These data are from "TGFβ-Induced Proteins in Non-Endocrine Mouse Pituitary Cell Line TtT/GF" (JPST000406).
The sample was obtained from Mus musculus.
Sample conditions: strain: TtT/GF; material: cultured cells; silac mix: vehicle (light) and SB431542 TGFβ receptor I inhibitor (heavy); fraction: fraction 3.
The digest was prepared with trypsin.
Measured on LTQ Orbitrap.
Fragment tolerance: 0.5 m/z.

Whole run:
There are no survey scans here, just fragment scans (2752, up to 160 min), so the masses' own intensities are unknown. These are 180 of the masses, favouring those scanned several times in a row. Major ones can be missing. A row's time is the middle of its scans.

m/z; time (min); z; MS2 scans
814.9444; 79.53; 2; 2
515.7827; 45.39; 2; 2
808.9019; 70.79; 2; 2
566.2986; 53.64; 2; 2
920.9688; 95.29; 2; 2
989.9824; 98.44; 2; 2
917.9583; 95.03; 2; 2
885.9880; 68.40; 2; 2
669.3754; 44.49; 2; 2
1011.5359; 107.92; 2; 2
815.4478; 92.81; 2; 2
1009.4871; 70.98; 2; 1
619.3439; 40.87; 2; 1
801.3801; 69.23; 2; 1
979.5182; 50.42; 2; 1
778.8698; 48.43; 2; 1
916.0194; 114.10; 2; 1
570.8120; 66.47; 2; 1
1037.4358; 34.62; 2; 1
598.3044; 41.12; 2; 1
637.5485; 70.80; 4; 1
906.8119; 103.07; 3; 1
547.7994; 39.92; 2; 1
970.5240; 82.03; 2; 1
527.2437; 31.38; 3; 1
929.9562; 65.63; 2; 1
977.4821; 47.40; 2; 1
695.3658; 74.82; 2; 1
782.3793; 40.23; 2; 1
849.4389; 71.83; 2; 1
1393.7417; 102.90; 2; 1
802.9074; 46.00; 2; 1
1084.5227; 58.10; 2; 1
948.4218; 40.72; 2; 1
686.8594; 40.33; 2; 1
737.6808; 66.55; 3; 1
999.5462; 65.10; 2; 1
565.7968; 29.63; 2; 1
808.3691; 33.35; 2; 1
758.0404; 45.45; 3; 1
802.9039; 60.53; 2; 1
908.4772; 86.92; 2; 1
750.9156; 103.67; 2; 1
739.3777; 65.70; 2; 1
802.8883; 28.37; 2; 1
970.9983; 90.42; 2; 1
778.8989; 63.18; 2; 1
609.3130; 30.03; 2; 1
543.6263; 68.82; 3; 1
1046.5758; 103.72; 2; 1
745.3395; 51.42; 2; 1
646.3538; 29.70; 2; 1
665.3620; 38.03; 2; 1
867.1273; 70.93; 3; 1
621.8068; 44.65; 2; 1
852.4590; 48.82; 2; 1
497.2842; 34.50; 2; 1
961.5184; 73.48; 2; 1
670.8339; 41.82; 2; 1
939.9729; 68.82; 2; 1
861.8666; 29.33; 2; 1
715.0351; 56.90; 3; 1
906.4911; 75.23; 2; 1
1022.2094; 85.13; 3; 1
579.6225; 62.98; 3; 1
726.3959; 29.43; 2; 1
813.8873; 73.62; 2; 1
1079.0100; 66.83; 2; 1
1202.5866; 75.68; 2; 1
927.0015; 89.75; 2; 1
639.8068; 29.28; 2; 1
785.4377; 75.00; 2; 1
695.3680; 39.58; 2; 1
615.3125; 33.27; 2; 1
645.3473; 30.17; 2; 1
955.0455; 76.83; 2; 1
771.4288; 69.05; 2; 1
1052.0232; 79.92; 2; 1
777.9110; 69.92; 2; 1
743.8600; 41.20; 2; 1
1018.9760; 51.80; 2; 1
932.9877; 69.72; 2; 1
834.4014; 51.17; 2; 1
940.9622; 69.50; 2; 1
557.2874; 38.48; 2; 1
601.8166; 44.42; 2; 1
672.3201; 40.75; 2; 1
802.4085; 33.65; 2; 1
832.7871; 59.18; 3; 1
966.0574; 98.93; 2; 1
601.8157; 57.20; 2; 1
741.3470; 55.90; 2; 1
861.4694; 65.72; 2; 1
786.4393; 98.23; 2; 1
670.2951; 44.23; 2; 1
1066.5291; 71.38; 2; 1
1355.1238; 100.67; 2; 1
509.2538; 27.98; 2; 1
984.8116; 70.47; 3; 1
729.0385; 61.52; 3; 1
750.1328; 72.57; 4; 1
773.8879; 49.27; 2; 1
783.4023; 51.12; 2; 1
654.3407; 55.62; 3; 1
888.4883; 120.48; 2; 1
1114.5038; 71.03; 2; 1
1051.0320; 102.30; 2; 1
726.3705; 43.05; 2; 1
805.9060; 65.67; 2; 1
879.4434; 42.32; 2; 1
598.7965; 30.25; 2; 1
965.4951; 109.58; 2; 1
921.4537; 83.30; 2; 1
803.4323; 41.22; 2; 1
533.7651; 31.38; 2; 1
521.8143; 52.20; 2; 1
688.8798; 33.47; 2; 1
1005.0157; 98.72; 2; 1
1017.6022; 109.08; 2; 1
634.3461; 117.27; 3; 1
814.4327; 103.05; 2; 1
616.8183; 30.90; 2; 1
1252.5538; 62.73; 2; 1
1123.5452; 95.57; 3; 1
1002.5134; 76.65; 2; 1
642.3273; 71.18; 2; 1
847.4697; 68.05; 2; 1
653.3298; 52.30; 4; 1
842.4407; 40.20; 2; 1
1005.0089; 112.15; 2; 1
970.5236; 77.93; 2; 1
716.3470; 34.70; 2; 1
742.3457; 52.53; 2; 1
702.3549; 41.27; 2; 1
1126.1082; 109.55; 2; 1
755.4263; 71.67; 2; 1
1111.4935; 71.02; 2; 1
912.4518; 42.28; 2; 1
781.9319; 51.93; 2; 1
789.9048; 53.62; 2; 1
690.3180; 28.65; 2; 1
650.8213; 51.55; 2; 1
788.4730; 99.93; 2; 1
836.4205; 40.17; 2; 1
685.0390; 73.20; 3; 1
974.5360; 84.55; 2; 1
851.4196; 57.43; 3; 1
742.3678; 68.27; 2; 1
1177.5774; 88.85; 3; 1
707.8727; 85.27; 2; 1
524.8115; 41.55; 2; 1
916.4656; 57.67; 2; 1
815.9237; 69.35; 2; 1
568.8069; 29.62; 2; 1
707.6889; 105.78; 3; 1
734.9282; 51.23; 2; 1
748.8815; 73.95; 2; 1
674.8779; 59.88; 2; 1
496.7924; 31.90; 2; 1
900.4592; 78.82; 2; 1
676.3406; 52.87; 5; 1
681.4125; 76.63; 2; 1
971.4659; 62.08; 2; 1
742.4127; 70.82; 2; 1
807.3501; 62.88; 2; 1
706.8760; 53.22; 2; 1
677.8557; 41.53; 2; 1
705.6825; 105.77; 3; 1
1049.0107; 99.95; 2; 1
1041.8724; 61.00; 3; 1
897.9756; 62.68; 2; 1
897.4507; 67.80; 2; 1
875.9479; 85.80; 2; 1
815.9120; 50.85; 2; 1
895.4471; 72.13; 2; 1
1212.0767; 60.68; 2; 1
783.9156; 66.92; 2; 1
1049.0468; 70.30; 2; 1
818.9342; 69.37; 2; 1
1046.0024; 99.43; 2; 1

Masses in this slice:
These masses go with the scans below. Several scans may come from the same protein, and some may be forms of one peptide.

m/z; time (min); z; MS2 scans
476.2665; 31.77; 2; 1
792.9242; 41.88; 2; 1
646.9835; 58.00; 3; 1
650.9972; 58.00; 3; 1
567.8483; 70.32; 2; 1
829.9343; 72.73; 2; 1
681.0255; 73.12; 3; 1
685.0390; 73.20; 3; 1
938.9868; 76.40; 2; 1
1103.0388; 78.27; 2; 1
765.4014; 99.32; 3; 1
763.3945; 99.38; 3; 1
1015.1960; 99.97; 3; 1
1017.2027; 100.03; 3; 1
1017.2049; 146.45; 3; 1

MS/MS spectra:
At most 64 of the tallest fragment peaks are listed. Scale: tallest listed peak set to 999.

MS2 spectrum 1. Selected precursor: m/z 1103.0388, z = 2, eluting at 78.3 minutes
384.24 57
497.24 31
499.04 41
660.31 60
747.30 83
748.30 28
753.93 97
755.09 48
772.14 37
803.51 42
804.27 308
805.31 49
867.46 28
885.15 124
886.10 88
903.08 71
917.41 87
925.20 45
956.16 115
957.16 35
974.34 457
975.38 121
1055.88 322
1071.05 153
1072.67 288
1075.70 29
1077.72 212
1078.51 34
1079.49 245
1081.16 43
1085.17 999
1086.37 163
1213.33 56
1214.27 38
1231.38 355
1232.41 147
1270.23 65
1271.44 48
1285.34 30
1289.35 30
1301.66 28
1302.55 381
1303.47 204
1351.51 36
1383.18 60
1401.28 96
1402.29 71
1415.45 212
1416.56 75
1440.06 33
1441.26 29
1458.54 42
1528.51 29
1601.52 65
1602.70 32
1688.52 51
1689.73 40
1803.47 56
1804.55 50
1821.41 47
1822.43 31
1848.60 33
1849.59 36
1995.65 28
What each peak is: {"384.24": "y4", "497.24": "y5", "660.31": "y6", "747.30": "y7", "804.27": "y8", "917.41": "y9", "1302.55": "y13", "1415.45": "y14", "1601.52": "y15", "1688.52": "y16", "1848.60": "y17", "903.08": "b7", "1401.28": "b12", "1458.54": "b13", "1995.65": "b18", "1285.34": "y13-NH3", "499.04": "b4-H2O", "772.14": "b6-H2O", "885.15": "b7-H2O", "956.16": "b8-H2O", "1085.17": "b9-H2O", "1528.51": "b14-NH3", "974.34": "y10 or b8", "1231.38": "y12 or b10", "748.30": "y7 M+1", "805.31": "y8 M+1", "1303.47": "y13 M+1", "1402.29": "b12 M+1", "1416.56": "y14 M+1", "1602.70": "y15 M+1", "1849.59": "y17 M+1"}
Suggested sequence: EQVC[Carbamidomethyl]SWLAEQGLGSYLSSGK[Label:13C(6)] 99%
Protein: Liprin-beta-1 (Ppfibp1, Q8C8U0)

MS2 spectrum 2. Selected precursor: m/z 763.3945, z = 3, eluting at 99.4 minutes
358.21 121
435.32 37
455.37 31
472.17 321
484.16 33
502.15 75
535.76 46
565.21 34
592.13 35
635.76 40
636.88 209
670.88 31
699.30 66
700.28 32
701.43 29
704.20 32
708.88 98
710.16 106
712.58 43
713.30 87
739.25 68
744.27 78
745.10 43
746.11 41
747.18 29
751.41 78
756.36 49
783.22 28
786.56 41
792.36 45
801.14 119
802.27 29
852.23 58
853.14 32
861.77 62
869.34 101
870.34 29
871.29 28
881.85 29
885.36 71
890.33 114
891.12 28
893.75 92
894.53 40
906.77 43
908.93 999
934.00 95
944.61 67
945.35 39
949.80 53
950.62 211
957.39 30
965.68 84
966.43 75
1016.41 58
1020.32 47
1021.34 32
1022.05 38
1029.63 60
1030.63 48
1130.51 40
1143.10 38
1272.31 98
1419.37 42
What each peak is: {"358.21": "y3", "472.17": "y4", "699.30": "y6", "756.36": "y7", "869.34": "y8", "1016.41": "y9", "565.21": "y10 2+", "744.27": "y13 2+", "893.75": "y16 2+", "502.15": "b5", "801.14": "b8", "1272.31": "b12", "636.88": "b12 2+", "710.16": "b13 2+", "908.93": "b17 2+", "965.68": "b18 2+", "484.16": "b5-H2O", "783.22": "b8-H2O", "802.27": "b8 M+1", "870.34": "y8 M+1"}
Suggested sequence: VEGSEPTTPFNLFIGNLNPNK 99%
Protein: Nucleolin (Ncl, P09405)

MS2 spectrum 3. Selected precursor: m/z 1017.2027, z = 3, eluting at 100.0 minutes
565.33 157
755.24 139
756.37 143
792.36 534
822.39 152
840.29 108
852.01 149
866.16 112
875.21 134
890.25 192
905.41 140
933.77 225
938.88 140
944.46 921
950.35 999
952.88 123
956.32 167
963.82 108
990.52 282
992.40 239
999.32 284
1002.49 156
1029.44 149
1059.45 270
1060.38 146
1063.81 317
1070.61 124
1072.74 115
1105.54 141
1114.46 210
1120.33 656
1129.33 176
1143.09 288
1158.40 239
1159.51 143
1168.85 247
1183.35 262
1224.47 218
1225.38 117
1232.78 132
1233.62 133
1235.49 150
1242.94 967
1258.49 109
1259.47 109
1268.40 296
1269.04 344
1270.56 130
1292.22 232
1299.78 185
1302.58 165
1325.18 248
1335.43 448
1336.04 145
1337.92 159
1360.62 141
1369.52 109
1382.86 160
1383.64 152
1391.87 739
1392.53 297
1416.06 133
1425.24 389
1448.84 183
What each peak is: {"792.36": "y7", "905.41": "y8", "992.40": "y9", "890.25": "y17 2+", "933.77": "y18 2+", "990.52": "y19 2+", "1114.46": "y21 2+", "1425.24": "y28 2+", "822.39": "b9", "1070.61": "b11", "1270.56": "b13", "1029.44": "b21 2+", "1335.43": "b27 2+", "1391.87": "b28 2+", "1120.33": "b23-H2O 2+", "565.33": "y5 or b6", "1063.81": "y20 2+ or b22-H2O 2+", "1242.94": "y24 2+ or b25 2+"}
Suggested sequence: TVPPAVTGVTFLSGGQSEEEASINLNAINK[Label:13C(6)] 90%
Protein: Fructose-bisphosphate aldolase A (Aldoa, P05064)

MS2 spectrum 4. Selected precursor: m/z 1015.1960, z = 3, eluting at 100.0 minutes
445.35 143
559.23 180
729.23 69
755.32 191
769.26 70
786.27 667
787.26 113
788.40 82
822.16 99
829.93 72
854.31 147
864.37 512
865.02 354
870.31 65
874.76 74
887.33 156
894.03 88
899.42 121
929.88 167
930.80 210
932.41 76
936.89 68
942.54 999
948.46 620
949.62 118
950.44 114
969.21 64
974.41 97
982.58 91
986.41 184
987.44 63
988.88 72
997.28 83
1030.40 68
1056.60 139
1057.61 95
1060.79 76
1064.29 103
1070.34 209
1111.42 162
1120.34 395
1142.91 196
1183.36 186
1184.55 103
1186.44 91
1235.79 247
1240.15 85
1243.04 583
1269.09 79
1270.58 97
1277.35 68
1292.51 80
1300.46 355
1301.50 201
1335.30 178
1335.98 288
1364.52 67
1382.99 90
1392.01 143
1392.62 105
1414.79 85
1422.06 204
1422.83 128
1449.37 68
Compared with scan 3, this peptide measures about 6.02 Da lighter. The peaks in common include that scan's b11, b13 and b28 2+. Moved by the same mass, divided by the ion's charge: that scan's y7 to 786.27, y8 to 899.42, y9 to 986.41, y17 2+ to 887.33, y18 2+ to 930.80.
What each peak is: {"445.35": "y4", "559.23": "y5", "786.27": "y7", "899.42": "y8", "986.41": "y9", "887.33": "y17 2+", "930.80": "y18 2+", "1060.79": "y20 2+", "1111.42": "y21 2+", "1240.15": "y24 2+", "1422.06": "y28 2+", "1070.34": "b11", "1183.36": "b12", "1270.58": "b13", "865.02": "b18 2+", "929.88": "b19 2+", "1243.04": "b25 2+", "1300.46": "b26 2+", "1335.98": "b27 2+", "1392.01": "b28 2+", "1449.37": "b29 2+", "769.26": "y7-NH3", "1364.52": "y27-H2O 2+", "1120.34": "b23-H2O 2+", "1186.44": "y11 or b24 2+", "787.26": "y7 M+1", "1184.55": "b12 M+1"}
Suggested sequence: TVPPAVTGVTFLSGGQSEEEASINLNAINK 99%
Protein: Fructose-bisphosphate aldolase A (Aldoa, P05064)

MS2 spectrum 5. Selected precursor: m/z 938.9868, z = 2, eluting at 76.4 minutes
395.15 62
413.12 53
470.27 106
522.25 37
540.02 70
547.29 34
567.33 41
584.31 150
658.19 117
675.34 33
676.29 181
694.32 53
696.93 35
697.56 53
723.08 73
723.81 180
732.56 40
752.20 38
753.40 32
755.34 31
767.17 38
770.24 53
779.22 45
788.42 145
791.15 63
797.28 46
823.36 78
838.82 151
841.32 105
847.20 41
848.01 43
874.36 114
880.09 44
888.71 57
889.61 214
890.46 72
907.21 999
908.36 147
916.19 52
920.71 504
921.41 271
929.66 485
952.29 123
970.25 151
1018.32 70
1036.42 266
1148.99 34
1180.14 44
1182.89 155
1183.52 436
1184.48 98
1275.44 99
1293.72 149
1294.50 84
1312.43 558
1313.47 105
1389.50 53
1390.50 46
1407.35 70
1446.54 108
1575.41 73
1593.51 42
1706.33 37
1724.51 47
What each peak is: {"470.27": "y3", "584.31": "y4", "907.21": "y7", "1036.42": "y8", "1183.52": "y9", "1312.43": "y10", "1446.54": "y11", "723.81": "y11 2+", "838.82": "y13 2+", "874.36": "y14 2+", "694.32": "b6", "841.32": "b7", "970.25": "b8", "1293.72": "b11", "1593.51": "b13", "1018.32": "y8-H2O", "413.12": "b4-H2O", "547.29": "b5-H2O", "676.29": "b6-H2O", "823.36": "b7-H2O", "952.29": "b8-H2O", "1275.44": "b11-H2O", "1389.50": "b12-H2O", "788.42": "y12 2+ or b13-H2O 2+", "929.66": "p-H2O 2+", "908.36": "y7 M+1", "1184.48": "y9 M+1", "1313.47": "y10 M+1"}
Suggested sequence: EATEK[Label:13C(6)]EFEPLLNWMK[Label:13C(6)] 99%
Protein: Endoplasmin (Hsp90b1, P08113)

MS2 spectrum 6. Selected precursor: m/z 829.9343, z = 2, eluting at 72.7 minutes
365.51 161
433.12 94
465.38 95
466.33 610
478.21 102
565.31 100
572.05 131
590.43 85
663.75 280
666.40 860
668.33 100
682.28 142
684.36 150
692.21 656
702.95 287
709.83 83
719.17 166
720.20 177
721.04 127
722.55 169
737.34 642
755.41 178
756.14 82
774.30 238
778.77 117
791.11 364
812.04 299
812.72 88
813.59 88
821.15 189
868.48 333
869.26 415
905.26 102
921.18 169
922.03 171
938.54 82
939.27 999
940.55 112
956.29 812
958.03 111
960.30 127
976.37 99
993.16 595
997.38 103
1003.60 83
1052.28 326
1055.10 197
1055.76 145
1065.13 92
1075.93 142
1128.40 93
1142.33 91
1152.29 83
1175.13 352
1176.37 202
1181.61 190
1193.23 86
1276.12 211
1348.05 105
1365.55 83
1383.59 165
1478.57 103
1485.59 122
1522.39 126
What each peak is: {"466.33": "y4", "565.31": "y5", "666.40": "y6", "737.34": "y7", "868.48": "y8", "939.27": "y9", "1052.28": "y10", "1181.61": "y11", "478.21": "b4", "720.20": "b6", "791.11": "b7", "993.16": "b9", "1365.55": "b13", "1478.57": "b14", "774.30": "b7-NH3", "905.26": "b8-NH3", "976.37": "b9-NH3", "692.21": "a6"}
Suggested sequence: FSNEEIAMATVTALR[Label:13C(6)] 99%
Protein: Fructose-bisphosphate aldolase A (Aldoa, P05064)

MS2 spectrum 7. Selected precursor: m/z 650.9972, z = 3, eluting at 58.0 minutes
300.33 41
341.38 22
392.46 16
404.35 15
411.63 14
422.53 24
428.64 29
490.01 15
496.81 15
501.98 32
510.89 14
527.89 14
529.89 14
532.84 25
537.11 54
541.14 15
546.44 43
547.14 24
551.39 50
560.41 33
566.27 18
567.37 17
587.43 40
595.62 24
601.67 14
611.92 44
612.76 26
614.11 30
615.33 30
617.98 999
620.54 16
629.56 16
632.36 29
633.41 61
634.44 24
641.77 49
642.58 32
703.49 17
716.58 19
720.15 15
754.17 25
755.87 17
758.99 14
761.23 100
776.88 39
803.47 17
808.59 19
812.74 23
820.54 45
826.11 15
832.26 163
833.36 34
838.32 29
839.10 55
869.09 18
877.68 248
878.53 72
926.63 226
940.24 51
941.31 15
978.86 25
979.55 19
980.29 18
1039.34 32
What each peak is: {"614.11": "y5", "761.23": "y6", "832.26": "y7", "820.54": "y14 2+", "877.68": "y15 2+", "926.63": "y16 2+", "617.98": "y16 3+", "560.41": "b10 2+", "595.62": "b11 2+", "833.36": "y7 M+1"}
Suggested sequence: VPDGK[Label:13C(6)]PENEFAFNAEFK[Label:13C(6)] 99%
Protein: Inorganic pyrophosphatase (Ppa1, Q9D819)

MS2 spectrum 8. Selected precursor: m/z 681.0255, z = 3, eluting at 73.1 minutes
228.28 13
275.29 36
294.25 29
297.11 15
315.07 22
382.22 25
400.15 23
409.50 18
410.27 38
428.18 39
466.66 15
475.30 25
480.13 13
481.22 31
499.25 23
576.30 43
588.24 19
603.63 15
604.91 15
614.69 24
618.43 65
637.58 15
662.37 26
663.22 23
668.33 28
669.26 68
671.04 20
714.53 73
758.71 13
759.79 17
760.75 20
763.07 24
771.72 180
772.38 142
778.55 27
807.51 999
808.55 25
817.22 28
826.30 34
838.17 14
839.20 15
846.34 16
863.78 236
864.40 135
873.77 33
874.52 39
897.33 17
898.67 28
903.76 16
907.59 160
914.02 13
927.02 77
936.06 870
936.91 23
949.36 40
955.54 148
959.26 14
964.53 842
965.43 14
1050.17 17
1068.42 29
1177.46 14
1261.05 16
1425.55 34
What each peak is: {"275.29": "y2", "382.22": "y6 2+", "949.36": "y8", "475.30": "y8 2+", "671.04": "y11 2+", "714.53": "y12 2+", "771.72": "y13 2+", "807.51": "y14 2+", "863.78": "y15 2+", "576.30": "y15 3+", "907.59": "y16 2+", "936.06": "y17 2+", "964.53": "y18 2+", "315.07": "b4", "428.18": "b5", "499.25": "b6", "864.40": "b9", "1425.55": "b14", "826.30": "b16 2+", "927.02": "y17-H2O 2+", "955.54": "y18-H2O 2+", "410.27": "b5-H2O", "481.22": "b6-H2O", "400.15": "a5"}
Suggested sequence: LGGSLADSYLDEGFLLDKK 99%
Protein: T-complex protein 1 subunit beta (Cct2, P80314)

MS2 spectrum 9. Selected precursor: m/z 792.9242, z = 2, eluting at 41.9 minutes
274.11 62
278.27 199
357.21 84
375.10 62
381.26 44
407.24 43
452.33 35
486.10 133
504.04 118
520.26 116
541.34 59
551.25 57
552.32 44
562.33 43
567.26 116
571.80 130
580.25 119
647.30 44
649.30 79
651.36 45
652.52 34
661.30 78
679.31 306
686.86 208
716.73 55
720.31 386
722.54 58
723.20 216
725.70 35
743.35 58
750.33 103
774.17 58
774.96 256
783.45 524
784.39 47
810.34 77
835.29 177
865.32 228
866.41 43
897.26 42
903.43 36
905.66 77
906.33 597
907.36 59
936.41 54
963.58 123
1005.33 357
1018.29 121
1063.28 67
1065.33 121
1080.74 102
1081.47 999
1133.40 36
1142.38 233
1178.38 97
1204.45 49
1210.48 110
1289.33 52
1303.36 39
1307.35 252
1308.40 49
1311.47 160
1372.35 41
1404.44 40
What each peak is: {"278.27": "y2", "407.24": "y3", "520.26": "y4", "649.30": "y5", "720.31": "y6", "835.29": "y7", "906.33": "y8", "1005.33": "y9", "1142.38": "y10", "571.80": "y10 2+", "686.86": "y12 2+", "743.35": "y13 2+", "580.25": "b5", "679.31": "b6", "750.33": "b7", "865.32": "b8", "936.41": "b9", "1065.33": "b10", "1178.38": "b11", "1307.35": "b12", "1404.44": "b13", "562.33": "b5-H2O", "661.30": "b6-H2O", "651.36": "a6", "783.45": "p-H2O 2+", "866.41": "b8 M+1", "907.36": "y8 M+1", "1308.40": "b12 M+1"}
Suggested sequence: VLTEHVADAELEPR[Label:13C(6)] 99%
Protein: 5-hydroxymethyl-dUMP N-hydrolase (Dnph1, Q80VJ3)

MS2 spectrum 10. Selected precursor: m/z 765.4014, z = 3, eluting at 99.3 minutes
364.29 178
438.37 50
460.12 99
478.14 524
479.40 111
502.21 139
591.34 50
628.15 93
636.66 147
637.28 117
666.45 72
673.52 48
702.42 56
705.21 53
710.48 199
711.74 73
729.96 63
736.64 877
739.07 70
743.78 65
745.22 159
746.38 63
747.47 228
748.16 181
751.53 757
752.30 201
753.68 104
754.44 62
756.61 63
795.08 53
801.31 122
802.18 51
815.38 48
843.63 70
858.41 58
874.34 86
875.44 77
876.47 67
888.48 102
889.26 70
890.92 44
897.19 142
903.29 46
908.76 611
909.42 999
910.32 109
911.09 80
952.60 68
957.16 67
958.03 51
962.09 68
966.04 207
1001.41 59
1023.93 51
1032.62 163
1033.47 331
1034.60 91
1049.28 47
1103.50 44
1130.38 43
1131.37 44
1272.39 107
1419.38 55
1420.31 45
Relative to scan 2, this peptide measures about 6.02 Da heavier. Shared peaks include scan 2's b5, b8, b12, b12 2+, b13 2+, b17 2+ and b18 2+. Moved by the same mass, divided by the ion's charge: that scan's y3 to 364.29, y4 to 478.14, y6 to 705.21, y13 2+ to 747.47, y16 2+ to 897.19.
What each peak is: {"364.29": "y3", "478.14": "y4", "591.34": "y5", "705.21": "y6", "438.37": "y8 2+", "747.47": "y13 2+", "897.19": "y16 2+", "1033.47": "y19 2+", "502.21": "b5", "801.31": "b8", "1272.39": "b12", "636.66": "b12 2+", "710.48": "b13 2+", "909.42": "b17 2+", "966.04": "b18 2+", "460.12": "y4-H2O", "745.22": "y7-NH3", "858.41": "y8-NH3", "628.15": "b12-H2O 2+ or b12-NH3 2+", "888.48": "y16-NH3 2+ or y16-H2O 2+", "746.38": "y7-NH3 M+1", "802.18": "b8 M+1"}
Suggested sequence: VEGSEPTTPFNLFIGNLNPNK[Label:13C(6)] 90%
Protein: Nucleolin (Ncl, P09405)

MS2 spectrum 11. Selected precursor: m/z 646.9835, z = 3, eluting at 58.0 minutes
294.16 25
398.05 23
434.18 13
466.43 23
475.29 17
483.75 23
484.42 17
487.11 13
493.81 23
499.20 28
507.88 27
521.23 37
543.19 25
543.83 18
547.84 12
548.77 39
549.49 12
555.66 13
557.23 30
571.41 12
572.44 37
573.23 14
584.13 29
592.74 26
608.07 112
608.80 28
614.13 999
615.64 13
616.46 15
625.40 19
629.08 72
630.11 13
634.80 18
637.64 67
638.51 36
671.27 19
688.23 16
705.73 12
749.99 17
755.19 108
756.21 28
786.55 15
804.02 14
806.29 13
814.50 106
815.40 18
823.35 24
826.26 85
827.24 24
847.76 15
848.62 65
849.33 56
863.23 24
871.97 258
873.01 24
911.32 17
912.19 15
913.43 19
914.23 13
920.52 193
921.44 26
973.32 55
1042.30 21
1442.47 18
Against scan 7, this peptide measures about 12.04 Da lighter. Shifted by that mass, divided by the ion's charge: that scan's y15 2+ to 871.97, y16 2+ to 920.52, y16 3+ to 614.13.
What each peak is: {"608.07": "y5", "755.19": "y6", "826.26": "y7", "973.32": "y8", "608.80": "y10 2+", "871.97": "y15 2+", "920.52": "y16 2+", "614.13": "y16 3+", "483.75": "b9 2+", "557.23": "b10 2+", "592.74": "b11 2+", "823.35": "b15 2+", "814.50": "y14 2+ or b15-H2O 2+", "756.21": "y6 M+1", "827.24": "y7 M+1"}
Suggested sequence: VPDGKPENEFAFNAEFK 99%
Protein: Inorganic pyrophosphatase (Ppa1, Q9D819)

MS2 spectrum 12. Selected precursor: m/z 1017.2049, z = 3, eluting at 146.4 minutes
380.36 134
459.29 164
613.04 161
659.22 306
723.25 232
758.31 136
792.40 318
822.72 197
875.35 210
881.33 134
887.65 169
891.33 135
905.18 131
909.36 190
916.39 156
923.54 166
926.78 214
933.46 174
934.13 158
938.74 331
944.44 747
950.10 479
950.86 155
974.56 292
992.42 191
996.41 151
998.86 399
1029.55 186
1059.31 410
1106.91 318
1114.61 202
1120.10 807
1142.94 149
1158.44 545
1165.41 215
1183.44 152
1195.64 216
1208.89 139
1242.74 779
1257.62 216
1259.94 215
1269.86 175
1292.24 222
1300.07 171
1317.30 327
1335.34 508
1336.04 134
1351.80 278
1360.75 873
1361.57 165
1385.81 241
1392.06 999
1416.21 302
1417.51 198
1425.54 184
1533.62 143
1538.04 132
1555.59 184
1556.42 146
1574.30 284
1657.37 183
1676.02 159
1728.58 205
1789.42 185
Same precursor as scan 3, but 46 min later. The peaks in common include scan 3's b21 2+, b27 2+, b28 2+, y7, y9, y18 2+, y21 2+ and y28 2+.
What each peak is: {"380.36": "y3", "792.40": "y7", "992.42": "y9", "934.13": "y18 2+", "1114.61": "y21 2+", "1425.54": "y28 2+", "723.25": "b8", "923.54": "b10", "1029.55": "b21 2+", "1300.07": "b26 2+", "1335.34": "b27 2+", "1392.06": "b28 2+", "974.56": "y9-H2O"}
Suggested sequence: TVPPAVTGVTFLSGGQSEEEASINLNAINK[Label:13C(6)] 90%
Protein: Fructose-bisphosphate aldolase A (Aldoa, P05064)

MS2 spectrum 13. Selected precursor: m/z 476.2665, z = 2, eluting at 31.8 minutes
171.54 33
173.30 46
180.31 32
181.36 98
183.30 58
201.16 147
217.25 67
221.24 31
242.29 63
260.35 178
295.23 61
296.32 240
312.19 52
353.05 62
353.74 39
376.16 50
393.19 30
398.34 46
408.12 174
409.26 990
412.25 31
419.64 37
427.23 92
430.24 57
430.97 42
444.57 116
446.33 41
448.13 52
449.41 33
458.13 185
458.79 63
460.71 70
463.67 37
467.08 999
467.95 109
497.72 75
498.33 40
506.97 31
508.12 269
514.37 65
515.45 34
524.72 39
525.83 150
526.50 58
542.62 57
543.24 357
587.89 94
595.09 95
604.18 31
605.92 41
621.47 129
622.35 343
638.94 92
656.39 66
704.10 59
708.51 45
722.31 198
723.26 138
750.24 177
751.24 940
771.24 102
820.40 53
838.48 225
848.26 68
What each peak is: {"181.36": "y1", "296.32": "y2", "409.26": "y3", "508.12": "y4", "622.35": "y5", "751.24": "y6", "838.48": "y7", "201.16": "b2", "543.24": "b5", "656.39": "b6", "771.24": "b7", "820.40": "y7-H2O", "312.19": "b3-H2O", "427.23": "b4-NH3", "467.08": "p-H2O 2+"}
Suggested sequence: LSENVIDR[Label:13C(6)] 99%
Protein: MICOS complex subunit Mic19 (Chchd3, Q9CRB9)

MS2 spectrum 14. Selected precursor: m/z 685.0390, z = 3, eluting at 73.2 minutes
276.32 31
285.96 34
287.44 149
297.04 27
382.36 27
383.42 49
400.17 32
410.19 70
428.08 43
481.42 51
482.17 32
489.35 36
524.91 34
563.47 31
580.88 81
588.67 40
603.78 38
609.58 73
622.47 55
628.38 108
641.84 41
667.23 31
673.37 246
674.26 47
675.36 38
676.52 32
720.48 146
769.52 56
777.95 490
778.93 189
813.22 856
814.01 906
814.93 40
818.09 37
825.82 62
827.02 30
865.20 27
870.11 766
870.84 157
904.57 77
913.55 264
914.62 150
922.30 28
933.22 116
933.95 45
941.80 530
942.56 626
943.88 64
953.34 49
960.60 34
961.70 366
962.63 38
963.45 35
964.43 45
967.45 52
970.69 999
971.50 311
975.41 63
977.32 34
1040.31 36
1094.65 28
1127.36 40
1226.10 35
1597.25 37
Against scan 8, the neutral mass is about 12.04 Da heavier. Moved by the same mass, divided by the ion's charge: scan 8's y2 to 287.44, y8 to 961.70, y12 2+ to 720.48, y13 2+ to 777.95, y14 2+ to 813.22.
What each peak is: {"287.44": "y2", "628.38": "y5", "961.70": "y8", "720.48": "y12 2+", "777.95": "y13 2+", "813.22": "y14 2+", "870.11": "y15 2+", "913.55": "y16 2+", "941.80": "y17 2+", "970.69": "y18 2+", "489.35": "b10 2+", "933.22": "y17-H2O 2+", "673.37": "a8", "962.63": "y8 M+1"}
Suggested sequence: LGGSLADSYLDEGFLLDK[Label:13C(6)]K[Label:13C(6)] 99%
Protein: T-complex protein 1 subunit beta (Cct2, P80314)

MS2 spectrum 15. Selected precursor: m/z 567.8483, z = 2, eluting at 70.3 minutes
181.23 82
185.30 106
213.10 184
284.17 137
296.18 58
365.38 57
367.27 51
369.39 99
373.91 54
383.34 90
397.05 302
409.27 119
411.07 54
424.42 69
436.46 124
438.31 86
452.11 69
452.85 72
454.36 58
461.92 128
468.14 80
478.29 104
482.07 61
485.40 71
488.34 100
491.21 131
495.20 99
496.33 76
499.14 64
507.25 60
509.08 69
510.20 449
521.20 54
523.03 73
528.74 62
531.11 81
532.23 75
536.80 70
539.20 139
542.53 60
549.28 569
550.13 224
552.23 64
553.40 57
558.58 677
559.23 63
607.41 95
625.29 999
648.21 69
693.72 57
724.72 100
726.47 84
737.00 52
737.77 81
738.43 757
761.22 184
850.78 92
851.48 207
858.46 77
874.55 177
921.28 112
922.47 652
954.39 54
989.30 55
What each peak is: {"181.23": "y1", "296.18": "y2", "409.27": "y3", "510.20": "y4", "625.29": "y5", "738.43": "y6", "851.48": "y7", "922.47": "y8", "461.92": "y8 2+", "213.10": "b2", "284.17": "b3", "397.05": "b4", "726.47": "b7", "954.39": "b9", "607.41": "b6-H2O", "185.30": "a2", "558.58": "p-H2O 2+"}
Suggested sequence: LVALLDTLDR[Label:13C(6)] 99%
Protein: Serine/threonine-protein phosphatase 2A activator (Ptpa, P58389)

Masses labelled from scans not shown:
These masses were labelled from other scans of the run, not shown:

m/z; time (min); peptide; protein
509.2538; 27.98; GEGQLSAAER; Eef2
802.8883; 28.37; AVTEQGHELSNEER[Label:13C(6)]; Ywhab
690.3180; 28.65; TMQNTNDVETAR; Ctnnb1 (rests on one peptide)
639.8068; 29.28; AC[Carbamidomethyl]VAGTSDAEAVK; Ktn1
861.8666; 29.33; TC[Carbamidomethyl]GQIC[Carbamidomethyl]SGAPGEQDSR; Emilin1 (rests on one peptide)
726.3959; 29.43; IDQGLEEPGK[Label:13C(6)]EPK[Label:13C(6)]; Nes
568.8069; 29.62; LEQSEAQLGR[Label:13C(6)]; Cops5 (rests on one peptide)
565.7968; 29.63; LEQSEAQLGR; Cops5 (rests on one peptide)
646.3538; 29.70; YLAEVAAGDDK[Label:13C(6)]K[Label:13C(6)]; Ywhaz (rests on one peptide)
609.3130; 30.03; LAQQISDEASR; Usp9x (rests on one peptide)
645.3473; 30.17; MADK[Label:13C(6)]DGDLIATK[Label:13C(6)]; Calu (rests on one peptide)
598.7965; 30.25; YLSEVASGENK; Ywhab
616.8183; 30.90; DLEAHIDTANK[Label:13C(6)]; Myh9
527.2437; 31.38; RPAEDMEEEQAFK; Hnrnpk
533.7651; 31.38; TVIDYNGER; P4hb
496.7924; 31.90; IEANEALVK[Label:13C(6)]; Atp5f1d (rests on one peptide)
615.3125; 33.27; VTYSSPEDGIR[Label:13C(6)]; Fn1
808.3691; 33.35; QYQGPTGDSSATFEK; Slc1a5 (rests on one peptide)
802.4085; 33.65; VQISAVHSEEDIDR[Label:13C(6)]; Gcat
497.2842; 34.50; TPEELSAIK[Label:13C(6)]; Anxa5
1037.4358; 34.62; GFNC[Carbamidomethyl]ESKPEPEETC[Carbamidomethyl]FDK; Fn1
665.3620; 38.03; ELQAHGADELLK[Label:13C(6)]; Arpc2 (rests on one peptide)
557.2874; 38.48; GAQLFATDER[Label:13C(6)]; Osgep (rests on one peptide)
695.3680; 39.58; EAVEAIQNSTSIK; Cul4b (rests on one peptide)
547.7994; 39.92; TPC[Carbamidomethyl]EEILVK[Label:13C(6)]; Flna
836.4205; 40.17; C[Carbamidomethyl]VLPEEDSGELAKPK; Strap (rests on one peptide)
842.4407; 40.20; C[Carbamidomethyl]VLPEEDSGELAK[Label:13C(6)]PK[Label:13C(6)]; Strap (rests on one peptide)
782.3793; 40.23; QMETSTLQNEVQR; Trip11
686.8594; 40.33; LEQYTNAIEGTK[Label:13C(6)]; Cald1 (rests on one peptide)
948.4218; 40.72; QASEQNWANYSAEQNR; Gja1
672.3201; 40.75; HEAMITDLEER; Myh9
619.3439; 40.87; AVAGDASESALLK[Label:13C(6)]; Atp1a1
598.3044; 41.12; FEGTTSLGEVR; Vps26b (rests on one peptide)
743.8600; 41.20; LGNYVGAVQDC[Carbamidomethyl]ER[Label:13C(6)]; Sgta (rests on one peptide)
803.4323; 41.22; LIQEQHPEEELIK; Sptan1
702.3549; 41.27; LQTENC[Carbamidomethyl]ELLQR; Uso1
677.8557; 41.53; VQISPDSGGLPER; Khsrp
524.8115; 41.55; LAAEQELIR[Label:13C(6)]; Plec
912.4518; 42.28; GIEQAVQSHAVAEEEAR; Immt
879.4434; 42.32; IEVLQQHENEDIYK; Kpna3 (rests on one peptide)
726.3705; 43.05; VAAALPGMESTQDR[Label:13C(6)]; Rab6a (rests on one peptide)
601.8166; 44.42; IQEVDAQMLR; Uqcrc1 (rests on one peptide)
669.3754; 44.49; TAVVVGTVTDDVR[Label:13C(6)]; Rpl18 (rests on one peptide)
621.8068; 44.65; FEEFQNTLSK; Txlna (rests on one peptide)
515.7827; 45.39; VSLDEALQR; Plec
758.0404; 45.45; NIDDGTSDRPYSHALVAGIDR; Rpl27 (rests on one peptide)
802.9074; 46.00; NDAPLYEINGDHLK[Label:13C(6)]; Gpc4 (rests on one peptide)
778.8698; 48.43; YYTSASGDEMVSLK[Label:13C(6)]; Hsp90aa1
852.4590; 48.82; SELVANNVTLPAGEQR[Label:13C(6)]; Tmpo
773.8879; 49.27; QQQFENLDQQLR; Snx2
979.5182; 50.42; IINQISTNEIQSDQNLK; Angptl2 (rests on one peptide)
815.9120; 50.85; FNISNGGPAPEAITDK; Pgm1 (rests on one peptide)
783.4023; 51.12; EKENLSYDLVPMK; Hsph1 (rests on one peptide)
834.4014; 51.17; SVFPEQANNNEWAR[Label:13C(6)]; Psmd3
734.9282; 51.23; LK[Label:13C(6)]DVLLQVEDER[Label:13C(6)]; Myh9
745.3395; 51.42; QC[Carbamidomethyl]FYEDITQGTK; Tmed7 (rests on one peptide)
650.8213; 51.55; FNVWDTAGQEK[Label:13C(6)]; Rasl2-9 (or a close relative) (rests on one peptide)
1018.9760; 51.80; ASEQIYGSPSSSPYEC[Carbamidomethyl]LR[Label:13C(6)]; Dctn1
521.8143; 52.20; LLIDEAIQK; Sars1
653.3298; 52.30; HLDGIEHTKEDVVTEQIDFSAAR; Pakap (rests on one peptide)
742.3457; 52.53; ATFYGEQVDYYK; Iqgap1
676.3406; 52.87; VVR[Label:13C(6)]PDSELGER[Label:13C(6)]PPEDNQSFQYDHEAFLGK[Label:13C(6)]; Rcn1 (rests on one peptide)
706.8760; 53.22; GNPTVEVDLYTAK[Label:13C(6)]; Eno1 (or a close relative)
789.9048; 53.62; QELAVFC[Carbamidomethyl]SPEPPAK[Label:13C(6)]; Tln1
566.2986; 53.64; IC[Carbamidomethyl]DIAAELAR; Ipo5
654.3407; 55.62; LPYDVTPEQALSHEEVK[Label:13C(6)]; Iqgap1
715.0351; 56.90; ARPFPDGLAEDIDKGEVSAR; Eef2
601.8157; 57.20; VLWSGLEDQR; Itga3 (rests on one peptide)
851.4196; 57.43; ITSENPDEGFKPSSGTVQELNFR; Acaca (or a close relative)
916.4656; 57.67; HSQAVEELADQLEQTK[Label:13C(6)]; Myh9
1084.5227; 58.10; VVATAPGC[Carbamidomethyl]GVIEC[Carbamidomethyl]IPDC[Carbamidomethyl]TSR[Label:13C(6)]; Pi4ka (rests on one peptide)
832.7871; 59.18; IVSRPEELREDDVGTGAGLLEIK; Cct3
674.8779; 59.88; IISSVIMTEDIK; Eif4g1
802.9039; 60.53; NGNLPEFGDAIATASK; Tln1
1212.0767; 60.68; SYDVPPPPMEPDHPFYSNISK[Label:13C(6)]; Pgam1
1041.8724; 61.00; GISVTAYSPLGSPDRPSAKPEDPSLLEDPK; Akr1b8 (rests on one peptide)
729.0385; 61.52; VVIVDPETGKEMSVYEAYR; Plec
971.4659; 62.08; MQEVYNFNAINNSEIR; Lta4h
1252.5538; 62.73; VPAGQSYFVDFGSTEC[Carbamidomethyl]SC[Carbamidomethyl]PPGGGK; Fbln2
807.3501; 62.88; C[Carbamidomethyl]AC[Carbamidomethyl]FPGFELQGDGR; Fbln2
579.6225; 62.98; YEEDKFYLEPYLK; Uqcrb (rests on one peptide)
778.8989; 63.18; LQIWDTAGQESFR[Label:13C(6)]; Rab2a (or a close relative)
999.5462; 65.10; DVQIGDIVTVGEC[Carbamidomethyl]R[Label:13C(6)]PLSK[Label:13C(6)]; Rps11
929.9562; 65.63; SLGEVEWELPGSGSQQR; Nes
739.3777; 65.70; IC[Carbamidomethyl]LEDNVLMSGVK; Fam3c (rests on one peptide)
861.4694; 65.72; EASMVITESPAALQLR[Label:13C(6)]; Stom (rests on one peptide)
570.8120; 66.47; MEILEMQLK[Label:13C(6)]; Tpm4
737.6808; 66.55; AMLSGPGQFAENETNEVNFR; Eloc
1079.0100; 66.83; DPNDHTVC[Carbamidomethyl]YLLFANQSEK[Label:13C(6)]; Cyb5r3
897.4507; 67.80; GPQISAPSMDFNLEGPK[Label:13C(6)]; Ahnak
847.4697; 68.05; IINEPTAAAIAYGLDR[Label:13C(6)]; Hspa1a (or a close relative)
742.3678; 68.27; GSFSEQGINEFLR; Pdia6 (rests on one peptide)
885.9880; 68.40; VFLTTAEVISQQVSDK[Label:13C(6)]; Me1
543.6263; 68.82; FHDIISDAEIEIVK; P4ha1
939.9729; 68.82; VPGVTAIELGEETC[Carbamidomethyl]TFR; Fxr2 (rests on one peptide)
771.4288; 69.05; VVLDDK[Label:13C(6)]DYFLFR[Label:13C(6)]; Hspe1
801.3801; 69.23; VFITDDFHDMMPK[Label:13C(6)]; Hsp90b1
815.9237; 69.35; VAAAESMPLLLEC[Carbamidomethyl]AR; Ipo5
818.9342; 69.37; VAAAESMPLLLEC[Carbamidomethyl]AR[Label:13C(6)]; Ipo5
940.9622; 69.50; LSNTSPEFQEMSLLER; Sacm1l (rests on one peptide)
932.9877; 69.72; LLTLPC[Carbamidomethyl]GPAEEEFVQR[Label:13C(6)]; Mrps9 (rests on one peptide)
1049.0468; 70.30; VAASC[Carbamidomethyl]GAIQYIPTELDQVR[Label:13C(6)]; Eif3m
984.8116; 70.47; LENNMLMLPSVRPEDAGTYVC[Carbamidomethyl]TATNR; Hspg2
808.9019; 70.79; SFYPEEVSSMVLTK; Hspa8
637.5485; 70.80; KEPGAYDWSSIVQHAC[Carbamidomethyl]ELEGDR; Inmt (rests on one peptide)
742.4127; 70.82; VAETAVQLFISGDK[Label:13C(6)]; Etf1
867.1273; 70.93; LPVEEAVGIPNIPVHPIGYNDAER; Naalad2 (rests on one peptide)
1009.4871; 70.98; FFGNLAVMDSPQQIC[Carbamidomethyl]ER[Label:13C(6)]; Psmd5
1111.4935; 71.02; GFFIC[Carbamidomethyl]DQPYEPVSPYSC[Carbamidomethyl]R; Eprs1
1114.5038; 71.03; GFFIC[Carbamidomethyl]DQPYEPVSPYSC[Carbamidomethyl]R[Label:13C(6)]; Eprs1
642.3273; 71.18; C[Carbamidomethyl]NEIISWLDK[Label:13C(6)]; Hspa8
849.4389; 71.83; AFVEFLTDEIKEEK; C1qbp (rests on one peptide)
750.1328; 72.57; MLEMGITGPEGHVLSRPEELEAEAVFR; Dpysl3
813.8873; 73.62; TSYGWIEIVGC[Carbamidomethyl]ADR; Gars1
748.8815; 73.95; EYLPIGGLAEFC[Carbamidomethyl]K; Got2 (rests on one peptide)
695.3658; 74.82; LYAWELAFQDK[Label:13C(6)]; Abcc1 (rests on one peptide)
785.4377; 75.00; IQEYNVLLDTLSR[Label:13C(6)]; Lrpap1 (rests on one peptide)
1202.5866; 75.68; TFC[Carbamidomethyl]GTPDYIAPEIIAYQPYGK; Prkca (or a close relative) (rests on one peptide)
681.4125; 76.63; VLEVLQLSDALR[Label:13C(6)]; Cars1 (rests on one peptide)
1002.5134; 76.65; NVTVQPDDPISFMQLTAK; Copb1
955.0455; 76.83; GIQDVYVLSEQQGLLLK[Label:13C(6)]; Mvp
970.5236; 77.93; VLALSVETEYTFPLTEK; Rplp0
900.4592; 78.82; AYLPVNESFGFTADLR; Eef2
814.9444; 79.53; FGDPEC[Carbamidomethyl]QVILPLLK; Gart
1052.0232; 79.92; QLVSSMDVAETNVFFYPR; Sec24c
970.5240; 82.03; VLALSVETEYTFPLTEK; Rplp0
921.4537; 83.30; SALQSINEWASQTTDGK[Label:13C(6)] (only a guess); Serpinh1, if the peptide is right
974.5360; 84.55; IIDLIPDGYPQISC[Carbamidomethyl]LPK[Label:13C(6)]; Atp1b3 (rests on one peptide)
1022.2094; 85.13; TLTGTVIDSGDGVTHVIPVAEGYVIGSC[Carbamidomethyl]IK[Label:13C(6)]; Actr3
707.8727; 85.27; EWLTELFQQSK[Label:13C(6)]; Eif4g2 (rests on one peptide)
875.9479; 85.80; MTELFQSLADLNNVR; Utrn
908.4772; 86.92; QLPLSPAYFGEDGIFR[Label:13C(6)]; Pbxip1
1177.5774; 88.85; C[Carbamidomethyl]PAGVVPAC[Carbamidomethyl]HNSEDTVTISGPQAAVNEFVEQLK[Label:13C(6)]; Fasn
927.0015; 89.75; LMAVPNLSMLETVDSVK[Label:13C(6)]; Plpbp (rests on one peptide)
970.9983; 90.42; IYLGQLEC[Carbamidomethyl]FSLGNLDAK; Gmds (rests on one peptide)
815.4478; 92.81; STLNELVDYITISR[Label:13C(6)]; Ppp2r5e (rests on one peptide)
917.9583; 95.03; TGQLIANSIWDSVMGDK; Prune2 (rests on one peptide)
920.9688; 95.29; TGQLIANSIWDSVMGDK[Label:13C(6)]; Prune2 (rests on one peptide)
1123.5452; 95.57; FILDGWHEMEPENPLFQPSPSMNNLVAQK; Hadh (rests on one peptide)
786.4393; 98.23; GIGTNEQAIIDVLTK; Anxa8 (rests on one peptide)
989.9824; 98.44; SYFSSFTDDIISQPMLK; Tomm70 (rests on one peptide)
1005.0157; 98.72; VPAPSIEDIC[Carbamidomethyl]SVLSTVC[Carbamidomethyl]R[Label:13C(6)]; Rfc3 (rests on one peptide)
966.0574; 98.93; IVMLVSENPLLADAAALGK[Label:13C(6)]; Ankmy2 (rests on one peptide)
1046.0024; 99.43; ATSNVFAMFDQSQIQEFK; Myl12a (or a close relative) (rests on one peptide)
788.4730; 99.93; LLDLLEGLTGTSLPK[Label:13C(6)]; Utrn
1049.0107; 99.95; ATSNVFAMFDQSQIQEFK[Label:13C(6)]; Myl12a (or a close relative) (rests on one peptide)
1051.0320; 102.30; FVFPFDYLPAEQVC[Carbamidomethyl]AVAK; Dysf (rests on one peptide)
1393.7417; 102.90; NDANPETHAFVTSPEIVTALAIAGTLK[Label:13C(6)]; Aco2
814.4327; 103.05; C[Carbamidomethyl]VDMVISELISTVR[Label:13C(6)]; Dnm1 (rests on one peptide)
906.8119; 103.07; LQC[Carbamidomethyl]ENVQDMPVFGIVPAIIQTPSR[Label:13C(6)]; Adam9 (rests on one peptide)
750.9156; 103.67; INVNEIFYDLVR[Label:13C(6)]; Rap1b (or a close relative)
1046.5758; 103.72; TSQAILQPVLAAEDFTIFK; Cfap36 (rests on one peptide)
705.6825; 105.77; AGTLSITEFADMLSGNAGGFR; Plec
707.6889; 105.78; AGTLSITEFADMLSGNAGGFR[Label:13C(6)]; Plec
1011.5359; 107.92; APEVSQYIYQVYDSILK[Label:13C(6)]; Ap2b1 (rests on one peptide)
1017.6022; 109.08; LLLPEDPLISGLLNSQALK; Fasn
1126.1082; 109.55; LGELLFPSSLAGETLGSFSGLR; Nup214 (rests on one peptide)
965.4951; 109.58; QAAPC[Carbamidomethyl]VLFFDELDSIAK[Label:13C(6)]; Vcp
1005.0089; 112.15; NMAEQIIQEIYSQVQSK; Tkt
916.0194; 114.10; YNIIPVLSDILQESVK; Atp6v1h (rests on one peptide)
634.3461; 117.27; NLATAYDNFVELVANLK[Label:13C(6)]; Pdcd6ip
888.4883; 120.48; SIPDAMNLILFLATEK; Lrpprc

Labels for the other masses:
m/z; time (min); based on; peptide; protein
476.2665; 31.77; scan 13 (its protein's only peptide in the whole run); LSENVIDR[Label:13C(6)]; Chchd3 (rests on one peptide)
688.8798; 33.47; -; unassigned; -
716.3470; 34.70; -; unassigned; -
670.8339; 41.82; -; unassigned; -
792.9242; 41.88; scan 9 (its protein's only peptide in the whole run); VLTEHVADAELEPR[Label:13C(6)]; Dnph1 (rests on one peptide)
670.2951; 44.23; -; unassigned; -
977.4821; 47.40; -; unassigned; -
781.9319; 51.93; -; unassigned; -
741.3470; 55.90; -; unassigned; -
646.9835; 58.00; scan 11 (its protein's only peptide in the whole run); VPDGKPENEFAFNAEFK; Ppa1 (rests on one peptide)
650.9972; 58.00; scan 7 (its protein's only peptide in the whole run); VPDGK[Label:13C(6)]PENEFAFNAEFK[Label:13C(6)]; Ppa1 (rests on one peptide)
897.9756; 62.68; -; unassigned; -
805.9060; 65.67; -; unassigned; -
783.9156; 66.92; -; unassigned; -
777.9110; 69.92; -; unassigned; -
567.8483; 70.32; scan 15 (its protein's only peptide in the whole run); LVALLDTLDR[Label:13C(6)]; Ptpa (rests on one peptide)
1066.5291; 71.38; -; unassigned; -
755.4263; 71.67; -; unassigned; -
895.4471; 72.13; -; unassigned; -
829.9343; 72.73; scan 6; FSNEEIAMATVTALR[Label:13C(6)]; Aldoa
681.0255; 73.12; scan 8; LGGSLADSYLDEGFLLDKK; Cct2
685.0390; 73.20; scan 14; LGGSLADSYLDEGFLLDK[Label:13C(6)]K[Label:13C(6)]; Cct2
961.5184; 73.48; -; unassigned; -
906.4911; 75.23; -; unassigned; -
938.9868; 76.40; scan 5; EATEK[Label:13C(6)]EFEPLLNWMK[Label:13C(6)]; Hsp90b1
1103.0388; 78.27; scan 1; EQVC[Carbamidomethyl]SWLAEQGLGSYLSSGK[Label:13C(6)]; Ppfibp1
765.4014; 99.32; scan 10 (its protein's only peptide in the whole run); VEGSEPTTPFNLFIGNLNPNK[Label:13C(6)]; Ncl (rests on one peptide)
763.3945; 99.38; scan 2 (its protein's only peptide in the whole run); VEGSEPTTPFNLFIGNLNPNK; Ncl (rests on one peptide)
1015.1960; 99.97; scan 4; TVPPAVTGVTFLSGGQSEEEASINLNAINK; Aldoa
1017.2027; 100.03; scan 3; TVPPAVTGVTFLSGGQSEEEASINLNAINK[Label:13C(6)]; Aldoa
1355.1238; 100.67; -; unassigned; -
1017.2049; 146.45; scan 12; TVPPAVTGVTFLSGGQSEEEASINLNAINK[Label:13C(6)]; Aldoa

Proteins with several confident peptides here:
- Scans 3, 4, 6 and 12: 2 peptides of Fructose-bisphosphate aldolase A (Aldoa, P05064). These scans cover residues 244-258 and 260-289 of its 364 residues.